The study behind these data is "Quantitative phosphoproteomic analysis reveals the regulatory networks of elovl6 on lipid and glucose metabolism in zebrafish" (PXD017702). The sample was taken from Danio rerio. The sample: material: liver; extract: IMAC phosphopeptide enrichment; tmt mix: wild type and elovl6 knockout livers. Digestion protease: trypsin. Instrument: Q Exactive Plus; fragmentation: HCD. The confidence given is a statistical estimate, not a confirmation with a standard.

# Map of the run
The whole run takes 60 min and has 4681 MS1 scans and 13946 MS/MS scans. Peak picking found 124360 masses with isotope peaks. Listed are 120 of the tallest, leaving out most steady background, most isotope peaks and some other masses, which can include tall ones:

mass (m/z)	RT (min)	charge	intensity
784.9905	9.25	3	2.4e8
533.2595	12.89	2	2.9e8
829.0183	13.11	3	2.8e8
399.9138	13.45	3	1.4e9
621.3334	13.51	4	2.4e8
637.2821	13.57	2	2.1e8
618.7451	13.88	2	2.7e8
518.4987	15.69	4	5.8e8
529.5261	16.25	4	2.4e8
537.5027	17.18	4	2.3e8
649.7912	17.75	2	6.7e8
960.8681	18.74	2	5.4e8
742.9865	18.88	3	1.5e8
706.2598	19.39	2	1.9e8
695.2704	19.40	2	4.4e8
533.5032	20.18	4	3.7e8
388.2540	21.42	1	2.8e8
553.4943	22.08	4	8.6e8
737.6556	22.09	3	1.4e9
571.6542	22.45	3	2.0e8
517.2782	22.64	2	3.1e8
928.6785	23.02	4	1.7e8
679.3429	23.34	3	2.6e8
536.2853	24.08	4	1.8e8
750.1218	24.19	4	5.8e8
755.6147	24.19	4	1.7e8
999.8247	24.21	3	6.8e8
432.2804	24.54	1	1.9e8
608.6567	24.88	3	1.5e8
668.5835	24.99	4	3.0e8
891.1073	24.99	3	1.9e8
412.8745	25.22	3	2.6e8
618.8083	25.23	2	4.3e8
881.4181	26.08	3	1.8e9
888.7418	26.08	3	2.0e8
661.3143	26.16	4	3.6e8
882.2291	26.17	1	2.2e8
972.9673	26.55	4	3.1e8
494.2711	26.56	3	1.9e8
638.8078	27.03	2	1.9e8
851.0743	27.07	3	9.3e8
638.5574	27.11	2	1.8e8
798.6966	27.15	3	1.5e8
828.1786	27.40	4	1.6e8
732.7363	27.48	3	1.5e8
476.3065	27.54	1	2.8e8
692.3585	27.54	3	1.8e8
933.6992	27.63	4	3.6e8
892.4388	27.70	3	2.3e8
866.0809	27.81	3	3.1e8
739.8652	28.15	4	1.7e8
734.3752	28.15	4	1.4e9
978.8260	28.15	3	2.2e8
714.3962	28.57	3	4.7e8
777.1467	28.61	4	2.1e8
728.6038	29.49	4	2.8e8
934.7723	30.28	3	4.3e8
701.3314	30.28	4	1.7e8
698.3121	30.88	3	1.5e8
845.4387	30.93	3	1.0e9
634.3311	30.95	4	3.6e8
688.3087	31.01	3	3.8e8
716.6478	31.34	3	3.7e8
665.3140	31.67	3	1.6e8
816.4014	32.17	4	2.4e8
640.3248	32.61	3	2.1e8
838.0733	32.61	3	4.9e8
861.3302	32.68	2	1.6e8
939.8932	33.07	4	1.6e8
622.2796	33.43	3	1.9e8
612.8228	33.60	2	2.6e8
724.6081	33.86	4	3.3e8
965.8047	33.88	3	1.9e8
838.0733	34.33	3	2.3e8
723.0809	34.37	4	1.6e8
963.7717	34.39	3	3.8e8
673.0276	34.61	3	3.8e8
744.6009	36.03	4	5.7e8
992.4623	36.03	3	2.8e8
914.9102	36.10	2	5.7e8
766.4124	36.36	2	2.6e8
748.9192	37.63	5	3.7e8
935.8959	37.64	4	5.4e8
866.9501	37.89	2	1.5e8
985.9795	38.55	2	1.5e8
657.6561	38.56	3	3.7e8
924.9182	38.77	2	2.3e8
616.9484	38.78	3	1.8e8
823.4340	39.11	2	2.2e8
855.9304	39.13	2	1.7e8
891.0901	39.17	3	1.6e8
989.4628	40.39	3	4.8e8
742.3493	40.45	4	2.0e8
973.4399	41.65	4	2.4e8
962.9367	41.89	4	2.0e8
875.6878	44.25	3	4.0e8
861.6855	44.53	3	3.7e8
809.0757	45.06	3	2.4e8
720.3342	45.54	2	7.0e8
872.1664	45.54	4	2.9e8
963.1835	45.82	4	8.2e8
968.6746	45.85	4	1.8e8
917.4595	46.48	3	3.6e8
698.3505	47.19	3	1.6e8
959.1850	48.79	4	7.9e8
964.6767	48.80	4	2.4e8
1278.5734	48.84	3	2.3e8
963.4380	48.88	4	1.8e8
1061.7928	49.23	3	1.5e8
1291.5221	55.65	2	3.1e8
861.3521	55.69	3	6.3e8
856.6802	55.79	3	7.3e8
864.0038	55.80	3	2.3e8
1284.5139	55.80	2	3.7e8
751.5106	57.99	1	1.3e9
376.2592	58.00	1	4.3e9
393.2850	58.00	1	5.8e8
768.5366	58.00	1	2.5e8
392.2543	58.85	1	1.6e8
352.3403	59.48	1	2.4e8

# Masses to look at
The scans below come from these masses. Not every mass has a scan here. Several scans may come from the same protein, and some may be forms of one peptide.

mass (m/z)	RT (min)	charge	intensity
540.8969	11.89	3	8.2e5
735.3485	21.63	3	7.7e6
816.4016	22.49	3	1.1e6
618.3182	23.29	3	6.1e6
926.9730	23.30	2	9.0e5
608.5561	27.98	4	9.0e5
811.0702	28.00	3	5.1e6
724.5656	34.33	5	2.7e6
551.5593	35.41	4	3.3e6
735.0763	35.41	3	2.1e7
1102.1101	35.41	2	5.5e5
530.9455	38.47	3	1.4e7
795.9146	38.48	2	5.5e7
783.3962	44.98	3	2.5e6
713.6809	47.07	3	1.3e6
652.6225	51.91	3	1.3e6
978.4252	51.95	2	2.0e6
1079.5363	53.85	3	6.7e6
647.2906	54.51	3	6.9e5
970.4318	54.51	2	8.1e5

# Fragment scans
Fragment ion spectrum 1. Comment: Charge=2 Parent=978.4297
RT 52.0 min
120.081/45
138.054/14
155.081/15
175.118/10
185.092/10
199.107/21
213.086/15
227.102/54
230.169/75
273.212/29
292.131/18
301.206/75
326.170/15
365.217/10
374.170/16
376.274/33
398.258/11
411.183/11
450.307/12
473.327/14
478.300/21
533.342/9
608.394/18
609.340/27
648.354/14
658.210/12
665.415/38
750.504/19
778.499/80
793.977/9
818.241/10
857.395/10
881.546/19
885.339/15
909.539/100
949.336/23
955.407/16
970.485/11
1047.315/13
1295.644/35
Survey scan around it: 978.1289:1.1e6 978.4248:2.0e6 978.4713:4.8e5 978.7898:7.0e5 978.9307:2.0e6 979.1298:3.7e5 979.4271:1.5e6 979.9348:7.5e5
Labelled peaks: internal PD-CO at 185.092; internal PD at 213.086; whole tag at 230.169; a_1 at 273.212; y_2 at 292.131; b_1 at 301.206; internal PPLG at 365.217; b_2 at 398.258; internal PPLGL at 478.300; b_4 at 608.394; internal PPLGLM at 609.340; b_5 at 665.415; a_6 at 750.504; b_6 at 778.499; a_7 at 881.546; b_7 at 909.539; y_8-H3PO4 at 949.336; y_8 at 1047.315
Candidate sequences:
1) [+229.1629]-APPLGLMPDNS[+79.9663]M[+15.9949]DC[+57.0215]L, probability 99%

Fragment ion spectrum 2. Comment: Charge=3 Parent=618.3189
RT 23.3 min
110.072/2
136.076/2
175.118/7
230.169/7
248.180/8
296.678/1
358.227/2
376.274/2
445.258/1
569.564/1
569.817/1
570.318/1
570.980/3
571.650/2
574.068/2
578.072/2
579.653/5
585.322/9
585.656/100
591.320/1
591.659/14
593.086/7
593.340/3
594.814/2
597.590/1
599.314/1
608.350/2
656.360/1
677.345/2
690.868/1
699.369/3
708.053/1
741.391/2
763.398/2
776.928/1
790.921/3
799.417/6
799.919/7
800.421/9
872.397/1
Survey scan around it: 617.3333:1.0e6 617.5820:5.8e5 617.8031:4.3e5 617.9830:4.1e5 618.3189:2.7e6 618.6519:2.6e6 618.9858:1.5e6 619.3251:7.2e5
Labelled peaks: Imm-Y at 136.076; y_1 at 175.118; whole tag at 230.169; b_1 at 358.227; b_2 at 445.258; prec-H3PO4³⁺ at 585.656; b_8²⁺ at 656.360; b_4 at 677.345; b_9-H3PO4²⁺ at 690.868; y_11-H3PO4²⁺ at 699.369; b_10-H3PO4²⁺ at 741.391; b_11-H3PO4²⁺ at 790.921
Candidate sequences:
1) [+229.1629]-QSMTYGGK[+229.1629]S[+79.9663]TVR, probability 85%
2) [+229.1629]-QSMTYGGK[+229.1629]ST[+79.9663]VR, probability 10%
The site of the modification is ambiguous.

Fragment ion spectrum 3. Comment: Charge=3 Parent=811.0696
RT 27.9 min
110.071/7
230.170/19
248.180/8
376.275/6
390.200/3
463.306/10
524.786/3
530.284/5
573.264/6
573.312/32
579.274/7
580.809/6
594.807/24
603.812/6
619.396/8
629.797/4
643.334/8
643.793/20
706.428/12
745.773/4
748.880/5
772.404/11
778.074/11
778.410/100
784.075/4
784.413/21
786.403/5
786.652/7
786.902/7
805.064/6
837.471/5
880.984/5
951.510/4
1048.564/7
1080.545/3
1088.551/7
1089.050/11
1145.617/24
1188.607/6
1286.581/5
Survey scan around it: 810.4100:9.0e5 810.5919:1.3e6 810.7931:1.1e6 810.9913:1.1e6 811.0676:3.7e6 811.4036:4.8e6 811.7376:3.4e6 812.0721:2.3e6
Labelled peaks: whole tag at 230.170; y_1 at 376.275; b_1 at 390.200; y_2 at 463.306; y_8²⁺ at 524.786; b_5-H3PO4²⁺ at 530.284; b_3-H3PO4 at 573.264; y_9²⁺ at 573.312; b_5²⁺ at 579.274; b_6-H3PO4²⁺ at 594.807; y_4 at 619.396; b_7-H3PO4²⁺ at 643.334; b_6²⁺ at 643.793; y_5 at 706.428; b_9-H3PO4²⁺ at 748.880; prec-H3PO4³⁺ at 778.410; prec-H2O³⁺ at 805.064; y_6 at 837.471; y_12²⁺ at 880.984; y_7 at 951.510; y_8 at 1048.564; y_9 at 1145.617; b_6-H3PO4 at 1188.607; b_6 at 1286.581
Candidate sequences:
1) [+229.1629]-C[+57.0215]NS[+79.9663]K[+229.1629]EEPPNMSGVSK[+229.1629], probability 99%

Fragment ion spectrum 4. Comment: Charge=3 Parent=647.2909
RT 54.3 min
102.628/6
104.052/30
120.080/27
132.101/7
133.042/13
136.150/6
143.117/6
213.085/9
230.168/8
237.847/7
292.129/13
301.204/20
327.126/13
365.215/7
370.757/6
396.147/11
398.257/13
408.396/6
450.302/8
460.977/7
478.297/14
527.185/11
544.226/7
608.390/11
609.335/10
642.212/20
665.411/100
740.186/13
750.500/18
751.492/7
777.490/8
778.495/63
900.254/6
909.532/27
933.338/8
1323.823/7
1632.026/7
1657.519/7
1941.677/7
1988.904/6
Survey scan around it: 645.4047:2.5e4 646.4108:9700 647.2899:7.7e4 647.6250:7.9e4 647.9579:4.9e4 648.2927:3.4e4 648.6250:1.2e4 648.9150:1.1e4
Against scan 1, this peptide measures about 15.99 Da lighter. Recurring here: scan 1's b_1, b_2, b_4, b_5, b_6, b_7 and y_2.
Labelled peaks: Imm-M at 104.052; y_1 at 132.101; Imm-C(cam) at 133.042; internal PD at 213.085; whole tag at 230.168; y_2 at 292.129; b_1 at 301.204; internal PDN at 327.126; internal PPLG at 365.215; b_2 at 398.257; internal PPLGL at 478.297; b_4 at 608.390; internal PPLGLM at 609.335; b_5 at 665.411; internal PDNS[+79.9663]MD at 740.186; a_6 at 750.500; b_6 at 778.495; b_7 at 909.532; y_8-H3PO4 at 933.338
Candidate sequences:
1) [+229.1629]-APPLGLMPDNS[+79.9663]MDC[+57.0215]L, probability 99%

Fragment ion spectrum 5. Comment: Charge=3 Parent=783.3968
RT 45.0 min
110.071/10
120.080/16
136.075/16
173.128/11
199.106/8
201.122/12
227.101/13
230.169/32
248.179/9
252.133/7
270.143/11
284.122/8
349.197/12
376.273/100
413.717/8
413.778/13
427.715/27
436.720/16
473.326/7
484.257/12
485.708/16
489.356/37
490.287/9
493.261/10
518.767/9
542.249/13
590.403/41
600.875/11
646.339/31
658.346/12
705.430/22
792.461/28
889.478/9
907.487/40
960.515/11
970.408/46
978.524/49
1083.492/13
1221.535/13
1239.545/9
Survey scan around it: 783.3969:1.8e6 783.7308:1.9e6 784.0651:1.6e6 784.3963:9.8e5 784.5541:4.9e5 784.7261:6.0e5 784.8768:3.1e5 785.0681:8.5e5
Labelled peaks: internal LS-CO at 173.128; internal PE-CO at 199.106; internal LS at 201.122; internal PE at 227.101; whole tag at 230.169; y_1 at 376.273; y_2 at 489.356; b_2 at 490.287; y_3 at 590.403; b_4-H3PO4 at 646.339; y_4 at 705.430; y_5 at 792.461; y_6-H2O at 889.478; y_6 at 907.487; y_7-H2O at 960.515; b_6 at 970.408; y_7 at 978.524; b_7 at 1083.492; b_9-H2O at 1239.545
Candidate sequences:
1) [+229.1629]-LM[+15.9949]SS[+79.9663]PELSSIADSDTLK[+229.1629], probability 80%
2) [+229.1629]-LM[+15.9949]S[+79.9663]SPELSSIADSDTLK[+229.1629], probability 20%
The site of the modification is ambiguous.

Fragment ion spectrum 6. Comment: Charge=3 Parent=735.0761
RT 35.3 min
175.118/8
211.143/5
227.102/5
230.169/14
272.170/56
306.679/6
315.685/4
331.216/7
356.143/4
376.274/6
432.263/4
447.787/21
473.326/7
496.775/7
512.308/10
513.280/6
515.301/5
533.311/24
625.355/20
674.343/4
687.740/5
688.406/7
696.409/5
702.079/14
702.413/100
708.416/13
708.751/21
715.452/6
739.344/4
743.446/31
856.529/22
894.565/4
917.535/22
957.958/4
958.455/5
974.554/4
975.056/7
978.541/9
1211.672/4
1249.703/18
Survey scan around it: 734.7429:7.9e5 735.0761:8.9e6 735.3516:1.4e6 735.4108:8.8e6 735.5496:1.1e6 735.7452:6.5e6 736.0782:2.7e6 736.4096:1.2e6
Labelled peaks: y_1 at 175.118; internal PI at 211.143; internal PE at 227.102; whole tag at 230.169; y_2 at 272.170; b_1 at 331.216; internal PEE at 356.143; b_2 at 432.263; y_6-H3PO4²⁺ at 447.787; y_6²⁺ at 496.775; y_7-H3PO4²⁺ at 512.308; b_3-H2O at 515.301; b_3 at 533.311; y_9-H3PO4²⁺ at 625.355; y_9²⁺ at 674.343; prec-H3PO4³⁺ at 702.413; a_5 at 715.452; b_5 at 743.446; b_6 at 856.529; y_6-H3PO4 at 894.565; b_13-H3PO4²⁺ at 917.535; b_9 at 1211.672; y_9-H3PO4 at 1249.703
Candidate sequences:
1) [+229.1629]-TTTPIIPEEPVK[+229.1629]S[+79.9663]PR, probability 99%

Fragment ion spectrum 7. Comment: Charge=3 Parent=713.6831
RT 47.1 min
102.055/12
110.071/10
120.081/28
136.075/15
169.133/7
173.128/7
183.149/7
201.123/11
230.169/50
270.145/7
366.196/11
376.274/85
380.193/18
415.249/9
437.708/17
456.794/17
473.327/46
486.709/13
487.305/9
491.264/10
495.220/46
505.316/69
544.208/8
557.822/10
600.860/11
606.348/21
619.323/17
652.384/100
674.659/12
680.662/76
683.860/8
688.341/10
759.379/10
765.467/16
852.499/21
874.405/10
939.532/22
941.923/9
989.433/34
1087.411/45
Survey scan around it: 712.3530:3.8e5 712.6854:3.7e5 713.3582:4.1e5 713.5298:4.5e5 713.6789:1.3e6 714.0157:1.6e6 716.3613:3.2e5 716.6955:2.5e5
Labelled peaks: Imm-E at 102.055; Imm-F at 120.081; internal LS-CO at 173.128; internal LS at 201.123; whole tag at 230.169; y_1 at 376.274; y_2-H2O at 487.305; b_3 at 491.264; y_2 at 505.316; b_4 at 619.323; y_3 at 652.384; b_5-H3PO4 at 688.341; b_6-H3PO4 at 759.379; y_4 at 765.467; y_5 at 852.499; b_7-H3PO4 at 874.405; y_6 at 939.532; b_8-H3PO4 at 989.433; b_8 at 1087.411
Candidate sequences:
1) [+229.1629]-SSSQS[+79.9663]ADDLSSLFEK[+229.1629], probability 99%

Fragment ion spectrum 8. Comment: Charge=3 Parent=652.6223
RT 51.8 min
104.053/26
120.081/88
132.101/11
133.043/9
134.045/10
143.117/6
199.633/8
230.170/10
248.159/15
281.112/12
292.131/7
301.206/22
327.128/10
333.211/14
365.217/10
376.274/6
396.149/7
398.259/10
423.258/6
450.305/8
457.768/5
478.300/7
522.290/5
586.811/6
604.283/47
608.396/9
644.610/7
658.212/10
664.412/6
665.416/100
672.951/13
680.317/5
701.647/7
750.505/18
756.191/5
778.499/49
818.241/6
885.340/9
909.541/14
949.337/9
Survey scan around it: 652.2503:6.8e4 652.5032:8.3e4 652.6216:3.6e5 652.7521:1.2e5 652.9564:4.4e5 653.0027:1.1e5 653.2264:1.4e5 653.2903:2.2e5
Same neutral mass as scan 1, in a different charge state and at about the same time. The peaks in common include that scan's b_1, b_2, b_4, b_5, b_6, b_7 and y_2.
Labelled peaks: Imm-M at 104.053; y_1 at 132.101; Imm-C(cam) at 133.043; whole tag at 230.170; y_2 at 292.131; b_1 at 301.206; internal PDN at 327.128; internal PPLG at 365.217; b_2 at 398.259; internal PPLGL at 478.300; b_4 at 608.396; b_5 at 665.416; a_6 at 750.505; internal PDNS[+79.9663]M[+15.9949]D at 756.191; b_6 at 778.499; b_7 at 909.541; y_8-H3PO4 at 949.337
Candidate sequences:
1) [+229.1629]-APPLGLMPDNS[+79.9663]M[+15.9949]DC[+57.0215]L, probability 99%

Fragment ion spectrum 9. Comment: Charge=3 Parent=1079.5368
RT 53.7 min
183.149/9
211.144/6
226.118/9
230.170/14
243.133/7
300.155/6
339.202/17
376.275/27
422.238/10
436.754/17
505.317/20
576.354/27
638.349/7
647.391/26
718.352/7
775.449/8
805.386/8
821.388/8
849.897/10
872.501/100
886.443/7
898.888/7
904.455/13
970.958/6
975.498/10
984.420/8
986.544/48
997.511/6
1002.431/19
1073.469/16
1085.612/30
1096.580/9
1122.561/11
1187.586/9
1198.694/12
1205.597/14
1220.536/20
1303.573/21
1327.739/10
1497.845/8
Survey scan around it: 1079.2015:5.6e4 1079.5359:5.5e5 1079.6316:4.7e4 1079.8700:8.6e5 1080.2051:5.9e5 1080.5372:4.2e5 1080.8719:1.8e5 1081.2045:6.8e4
Labelled peaks: internal PL-CO at 183.149; internal PL at 211.144; internal PQ at 226.118; whole tag at 230.170; internal LE at 243.133; internal GLE at 300.155; internal PLQ at 339.202; y_1 at 376.275; y_6²⁺ at 436.754; y_2 at 505.317; y_3 at 576.354; internal PLQGLE at 638.349; y_4 at 647.391; b_6-H3PO4 at 718.352; y_5 at 775.449; b_7-H3PO4 at 805.386; y_6 at 872.501; b_8-H3PO4 at 904.455; b_9-H3PO4 at 975.498; b_8-H2O at 984.420; y_7 at 986.544; b_8 at 1002.431; b_9 at 1073.469; y_8 at 1085.612; b_10-H3PO4 at 1122.561; y_9 at 1198.694; b_10 at 1220.536; b_11-H3PO4 at 1303.573; y_10 at 1327.739; y_12 at 1497.845
Candidate sequences:
1) [+229.1629]-S[+79.9663]SGTSSSVAFT[+79.9663]PLQGLEIVNPQAAEK[+229.1629], probability 40%
2) [+229.1629]-SSGTSS[+79.9663]SVAFT[+79.9663]PLQGLEIVNPQAAEK[+229.1629], probability 20%
3) [+229.1629]-SSGTS[+79.9663]SSVAFT[+79.9663]PLQGLEIVNPQAAEK[+229.1629], probability 15%
4) [+229.1629]-SS[+79.9663]GTSSSVAFT[+79.9663]PLQGLEIVNPQAAEK[+229.1629], probability 10%
The site of the modification is ambiguous.

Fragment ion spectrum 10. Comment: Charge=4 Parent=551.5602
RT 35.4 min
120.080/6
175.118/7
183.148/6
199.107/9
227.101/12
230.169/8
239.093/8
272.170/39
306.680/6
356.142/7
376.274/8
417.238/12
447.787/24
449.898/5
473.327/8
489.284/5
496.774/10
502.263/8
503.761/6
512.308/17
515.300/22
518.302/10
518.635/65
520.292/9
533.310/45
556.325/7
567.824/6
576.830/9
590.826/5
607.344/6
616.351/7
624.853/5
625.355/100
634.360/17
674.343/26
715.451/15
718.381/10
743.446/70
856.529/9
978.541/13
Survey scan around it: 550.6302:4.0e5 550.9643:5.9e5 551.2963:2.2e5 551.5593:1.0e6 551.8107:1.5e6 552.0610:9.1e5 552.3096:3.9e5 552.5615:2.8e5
The same neutral mass as scan 6, in a different charge state and at about the same time. Shared peaks include scan 6's b_3, b_5, b_6, y_1, y_2, y_6²⁺ and y_9²⁺.
Labelled peaks: y_1 at 175.118; internal TP at 199.107; internal PE at 227.101; whole tag at 230.169; y_2 at 272.170; internal PEE at 356.142; y_6-H3PO4²⁺ at 447.787; y_9³⁺ at 449.898; y_6²⁺ at 496.774; y_7-H3PO4²⁺ at 512.308; b_3-H2O at 515.300; b_3 at 533.310; y_8-H3PO4²⁺ at 576.830; y_9-H3PO4²⁺ at 625.355; y_9²⁺ at 674.343; a_5 at 715.451; b_5 at 743.446; b_6 at 856.529
Candidate sequences:
1) [+229.1629]-TTTPIIPEEPVK[+229.1629]S[+79.9663]PR, probability 99%

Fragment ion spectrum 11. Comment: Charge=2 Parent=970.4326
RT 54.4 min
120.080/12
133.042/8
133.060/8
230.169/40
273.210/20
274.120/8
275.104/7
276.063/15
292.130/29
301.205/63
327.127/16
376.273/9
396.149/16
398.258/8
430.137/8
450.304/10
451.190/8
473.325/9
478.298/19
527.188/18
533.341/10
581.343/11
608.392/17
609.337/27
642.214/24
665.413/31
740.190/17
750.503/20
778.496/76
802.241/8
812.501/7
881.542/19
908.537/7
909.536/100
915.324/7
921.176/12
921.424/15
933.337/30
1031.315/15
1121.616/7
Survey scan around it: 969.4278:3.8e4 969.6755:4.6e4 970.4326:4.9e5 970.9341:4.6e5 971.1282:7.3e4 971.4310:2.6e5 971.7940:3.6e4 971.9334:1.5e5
The same neutral mass as scan 4, at another charge and at about the same time. Recurring here: that scan's b_1, b_2, b_4, b_5, b_6, b_7 and y_2.
Labelled peaks: Imm-C(cam) at 133.042; whole tag at 230.169; a_1 at 273.210; y_2-H2O at 274.120; internal DC[+57.0215] at 276.063; y_2 at 292.130; b_1 at 301.205; internal PDN at 327.127; b_2 at 398.258; internal PPLGL at 478.298; b_4 at 608.392; internal PPLGLM at 609.337; b_5 at 665.413; internal PDNS[+79.9663]MD at 740.190; a_6 at 750.503; b_6 at 778.496; a_7 at 881.542; b_7 at 909.536; y_8-H3PO4 at 933.337; y_8 at 1031.315; b_9 at 1121.616
Candidate sequences:
1) [+229.1629]-APPLGLMPDNS[+79.9663]MDC[+57.0215]L, probability 99%

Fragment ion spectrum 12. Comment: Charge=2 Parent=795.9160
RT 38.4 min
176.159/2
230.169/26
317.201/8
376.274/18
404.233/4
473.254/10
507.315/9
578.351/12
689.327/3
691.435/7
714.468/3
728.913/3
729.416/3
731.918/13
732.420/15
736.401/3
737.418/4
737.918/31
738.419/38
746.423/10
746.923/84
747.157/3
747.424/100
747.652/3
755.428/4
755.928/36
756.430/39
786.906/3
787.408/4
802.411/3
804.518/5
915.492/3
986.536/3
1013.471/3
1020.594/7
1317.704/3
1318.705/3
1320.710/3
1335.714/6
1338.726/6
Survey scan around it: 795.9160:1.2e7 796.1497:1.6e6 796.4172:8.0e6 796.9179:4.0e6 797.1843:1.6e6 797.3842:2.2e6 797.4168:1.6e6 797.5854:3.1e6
Labelled peaks: whole tag at 230.169; b_1 at 317.201; y_1 at 376.274; b_2 at 404.233; b_3-H3PO4 at 473.254; y_2 at 507.315; y_3 at 578.351; b_5-H3PO4 at 689.327; y_4 at 691.435; prec-H3PO4²⁺ at 746.923; prec-H3PO4²⁺ 13C at 747.424; prec-H2O²⁺ at 786.906; prec-H2O²⁺ 13C at 787.408; b_6-H3PO4 at 802.411; y_5 at 804.518; b_7-H3PO4 at 915.492; b_8-H3PO4 at 986.536; b_7 at 1013.471; y_7 at 1020.594
Candidate sequences:
1) [+229.1629]-SSS[+79.9663]SELLAMK[+229.1629], probability 95%

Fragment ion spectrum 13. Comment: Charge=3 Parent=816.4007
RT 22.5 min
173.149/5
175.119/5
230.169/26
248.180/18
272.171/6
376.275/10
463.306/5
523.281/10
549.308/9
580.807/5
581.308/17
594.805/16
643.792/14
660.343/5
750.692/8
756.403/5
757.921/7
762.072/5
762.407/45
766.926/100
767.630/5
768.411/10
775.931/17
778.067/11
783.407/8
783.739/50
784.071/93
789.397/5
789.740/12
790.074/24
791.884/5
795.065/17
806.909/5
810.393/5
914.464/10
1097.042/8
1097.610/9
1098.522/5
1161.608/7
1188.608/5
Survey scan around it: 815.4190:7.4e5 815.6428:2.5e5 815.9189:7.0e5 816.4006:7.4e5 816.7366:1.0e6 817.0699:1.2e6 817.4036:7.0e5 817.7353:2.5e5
Against scan 3, the neutral mass is about 15.99 Da heavier. Recurring here: that scan's b_6²⁺, y_1 and y_2. Shifted by that mass, divided by the ion's charge: scan 3's y_9 to 1161.608, y_9²⁺ to 581.308.
Labelled peaks: whole tag at 230.169; y_1 at 376.275; y_2 at 463.306; y_9-CH4SO²⁺ at 549.308; y_9²⁺ at 581.308; b_6-H3PO4²⁺ at 594.805; b_6²⁺ at 643.792; prec-H3PO4³⁺ at 783.739; prec-H3PO4³⁺ 13C at 784.071; prec-CH4SO³⁺ at 795.065; prec-H2O³⁺ at 810.393; y_9-CH4SO at 1097.610; y_9 at 1161.608; b_6-H3PO4 at 1188.608
Candidate sequences:
1) [+229.1629]-C[+57.0215]NS[+79.9663]K[+229.1629]EEPPNM[+15.9949]SGVSK[+229.1629], probability 60%
2) something unlisted, probability 40%

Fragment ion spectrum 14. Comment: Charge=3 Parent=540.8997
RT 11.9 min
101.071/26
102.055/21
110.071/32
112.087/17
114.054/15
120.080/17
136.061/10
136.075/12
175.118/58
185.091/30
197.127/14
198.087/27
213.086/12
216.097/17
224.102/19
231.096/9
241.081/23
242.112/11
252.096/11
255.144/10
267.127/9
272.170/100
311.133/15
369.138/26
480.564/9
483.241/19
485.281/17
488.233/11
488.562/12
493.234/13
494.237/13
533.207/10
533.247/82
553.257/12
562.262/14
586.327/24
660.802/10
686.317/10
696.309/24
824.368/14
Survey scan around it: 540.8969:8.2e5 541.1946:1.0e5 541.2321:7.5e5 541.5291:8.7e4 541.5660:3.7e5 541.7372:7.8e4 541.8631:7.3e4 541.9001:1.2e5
Labelled peaks: Imm-H at 110.071; Imm-R-NH3 at 112.087; b_1 at 114.054; y_1 at 175.118; b_2 at 185.091; internal AGS-H2O at 198.087; internal AGS at 216.097; b_3-H2O at 224.102; b_3 at 242.112; y_2-NH3 at 255.144; y_2 at 272.170; b_4-H2O at 311.133; y_10²⁺ at 533.207; y_12-H3PO4²⁺ at 562.262; y_7-H3PO4 at 686.317
Candidate sequences:
1) [+42.0106]-AAGSAGVSGHNSGSS[+79.9663]PR, probability 70%
2) [+42.0106]-AAGSAGVSGHNS[+79.9663]GSSPR, probability 15%
3) [+42.0106]-AAGSAGVSGHNSGS[+79.9663]SPR, probability 10%
The site of the modification is ambiguous.

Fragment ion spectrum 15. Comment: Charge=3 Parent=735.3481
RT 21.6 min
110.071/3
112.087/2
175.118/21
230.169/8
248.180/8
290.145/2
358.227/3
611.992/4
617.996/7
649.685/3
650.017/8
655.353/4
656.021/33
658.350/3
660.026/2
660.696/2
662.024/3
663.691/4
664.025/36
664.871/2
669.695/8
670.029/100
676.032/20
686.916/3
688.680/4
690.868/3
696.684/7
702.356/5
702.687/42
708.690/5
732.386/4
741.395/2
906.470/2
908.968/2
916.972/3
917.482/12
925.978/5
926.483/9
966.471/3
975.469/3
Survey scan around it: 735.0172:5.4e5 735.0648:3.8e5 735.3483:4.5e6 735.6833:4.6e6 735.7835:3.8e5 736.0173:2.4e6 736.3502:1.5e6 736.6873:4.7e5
Labelled peaks: Imm-R-NH3 at 112.087; y_1 at 175.118; whole tag at 230.169; y_2 at 290.145; b_1 at 358.227; prec-H3PO4³⁺ at 702.687; b_12-H3PO4²⁺ at 908.968; b_13-H3PO4²⁺ at 966.471
Candidate sequences:
1) [+229.1629]-QS[+79.9663]MTYGGK[+229.1629]S[+79.9663]TVRDR, probability 15%
2) [+229.1629]-QS[+79.9663]MTYGGK[+229.1629]ST[+79.9663]VRDR, probability 15%
3) [+229.1629]-QS[+79.9663]MTY[+79.9663]GGK[+229.1629]STVRDR, probability 5%
4) [+229.1629]-QSMTYGGK[+229.1629]S[+79.9663]T[+79.9663]VRDR, probability 5%
5) something unlisted, probability 60%
The site of the modification is ambiguous.

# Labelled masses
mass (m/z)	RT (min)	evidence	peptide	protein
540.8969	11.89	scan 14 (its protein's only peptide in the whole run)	[+42.0106]-AAGSAGVSGHNSGSS[+79.9663]PR (site uncertain)	rprd2a (rests on one peptide)
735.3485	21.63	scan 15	[+229.1629]-QS[+79.9663]MTYGGK[+229.1629]S[+79.9663]TVRDR (only a guess)	prpf31, if the peptide is right
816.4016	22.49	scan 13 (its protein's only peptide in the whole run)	[+229.1629]-C[+57.0215]NS[+79.9663]K[+229.1629]EEPPNM[+15.9949]SGVSK[+229.1629] (uncertain)	Uncharacterized protein (A0AB32TGP6), if the peptide is right (rests on one peptide)
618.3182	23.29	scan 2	[+229.1629]-QSMTYGGK[+229.1629]S[+79.9663]TVR (site uncertain)	prpf31
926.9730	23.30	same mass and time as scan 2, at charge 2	[+229.1629]-QSMTYGGK[+229.1629]S[+79.9663]TVR (site uncertain)	prpf31
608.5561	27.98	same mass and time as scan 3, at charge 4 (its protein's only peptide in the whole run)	[+229.1629]-C[+57.0215]NS[+79.9663]K[+229.1629]EEPPNMSGVSK[+229.1629]	Uncharacterized protein (A0AB32TGP6) (rests on one peptide)
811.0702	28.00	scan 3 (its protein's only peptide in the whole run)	[+229.1629]-C[+57.0215]NS[+79.9663]K[+229.1629]EEPPNMSGVSK[+229.1629]	Uncharacterized protein (A0AB32TGP6) (rests on one peptide)
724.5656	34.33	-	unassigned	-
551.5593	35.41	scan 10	[+229.1629]-TTTPIIPEEPVK[+229.1629]S[+79.9663]PR	znf638
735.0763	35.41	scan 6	[+229.1629]-TTTPIIPEEPVK[+229.1629]S[+79.9663]PR	znf638
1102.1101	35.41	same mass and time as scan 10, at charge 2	[+229.1629]-TTTPIIPEEPVK[+229.1629]S[+79.9663]PR	znf638
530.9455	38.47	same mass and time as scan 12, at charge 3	[+229.1629]-SSS[+79.9663]SELLAMK[+229.1629]	znf638
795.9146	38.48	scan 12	[+229.1629]-SSS[+79.9663]SELLAMK[+229.1629]	znf638
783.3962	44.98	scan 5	[+229.1629]-LM[+15.9949]SS[+79.9663]PELSSIADSDTLK[+229.1629] (site uncertain)	znf638
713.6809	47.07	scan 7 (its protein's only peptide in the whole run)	[+229.1629]-SSSQS[+79.9663]ADDLSSLFEK[+229.1629]	mapkap1 (rests on one peptide)
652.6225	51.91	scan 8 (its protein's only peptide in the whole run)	[+229.1629]-APPLGLMPDNS[+79.9663]M[+15.9949]DC[+57.0215]L	asf1bb (rests on one peptide)
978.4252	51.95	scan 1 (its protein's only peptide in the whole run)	[+229.1629]-APPLGLMPDNS[+79.9663]M[+15.9949]DC[+57.0215]L	asf1bb (rests on one peptide)
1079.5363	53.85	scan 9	[+229.1629]-S[+79.9663]SGTSSSVAFT[+79.9663]PLQGLEIVNPQAAEK[+229.1629] (site uncertain)	prpf31
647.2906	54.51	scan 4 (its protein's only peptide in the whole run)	[+229.1629]-APPLGLMPDNS[+79.9663]MDC[+57.0215]L	asf1bb (rests on one peptide)
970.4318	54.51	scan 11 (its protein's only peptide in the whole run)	[+229.1629]-APPLGLMPDNS[+79.9663]MDC[+57.0215]L	asf1bb (rests on one peptide)

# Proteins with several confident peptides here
- Scans 2 and 9: 2 peptides of U4/U6 small nuclear ribonucleoprotein Prp31 (prpf31, Q7SXM7). These scans cover residues 442-453 and 456-481 of its 508 residues. Scan 15 may belong here too.
- Scans 5, 6, 10 and 12: 3 peptides of Zinc finger protein 638 isoform X1 (znf638, A0AC58G3M4). These scans cover residues 676-702 and 2019-2033 of its 2307 residues.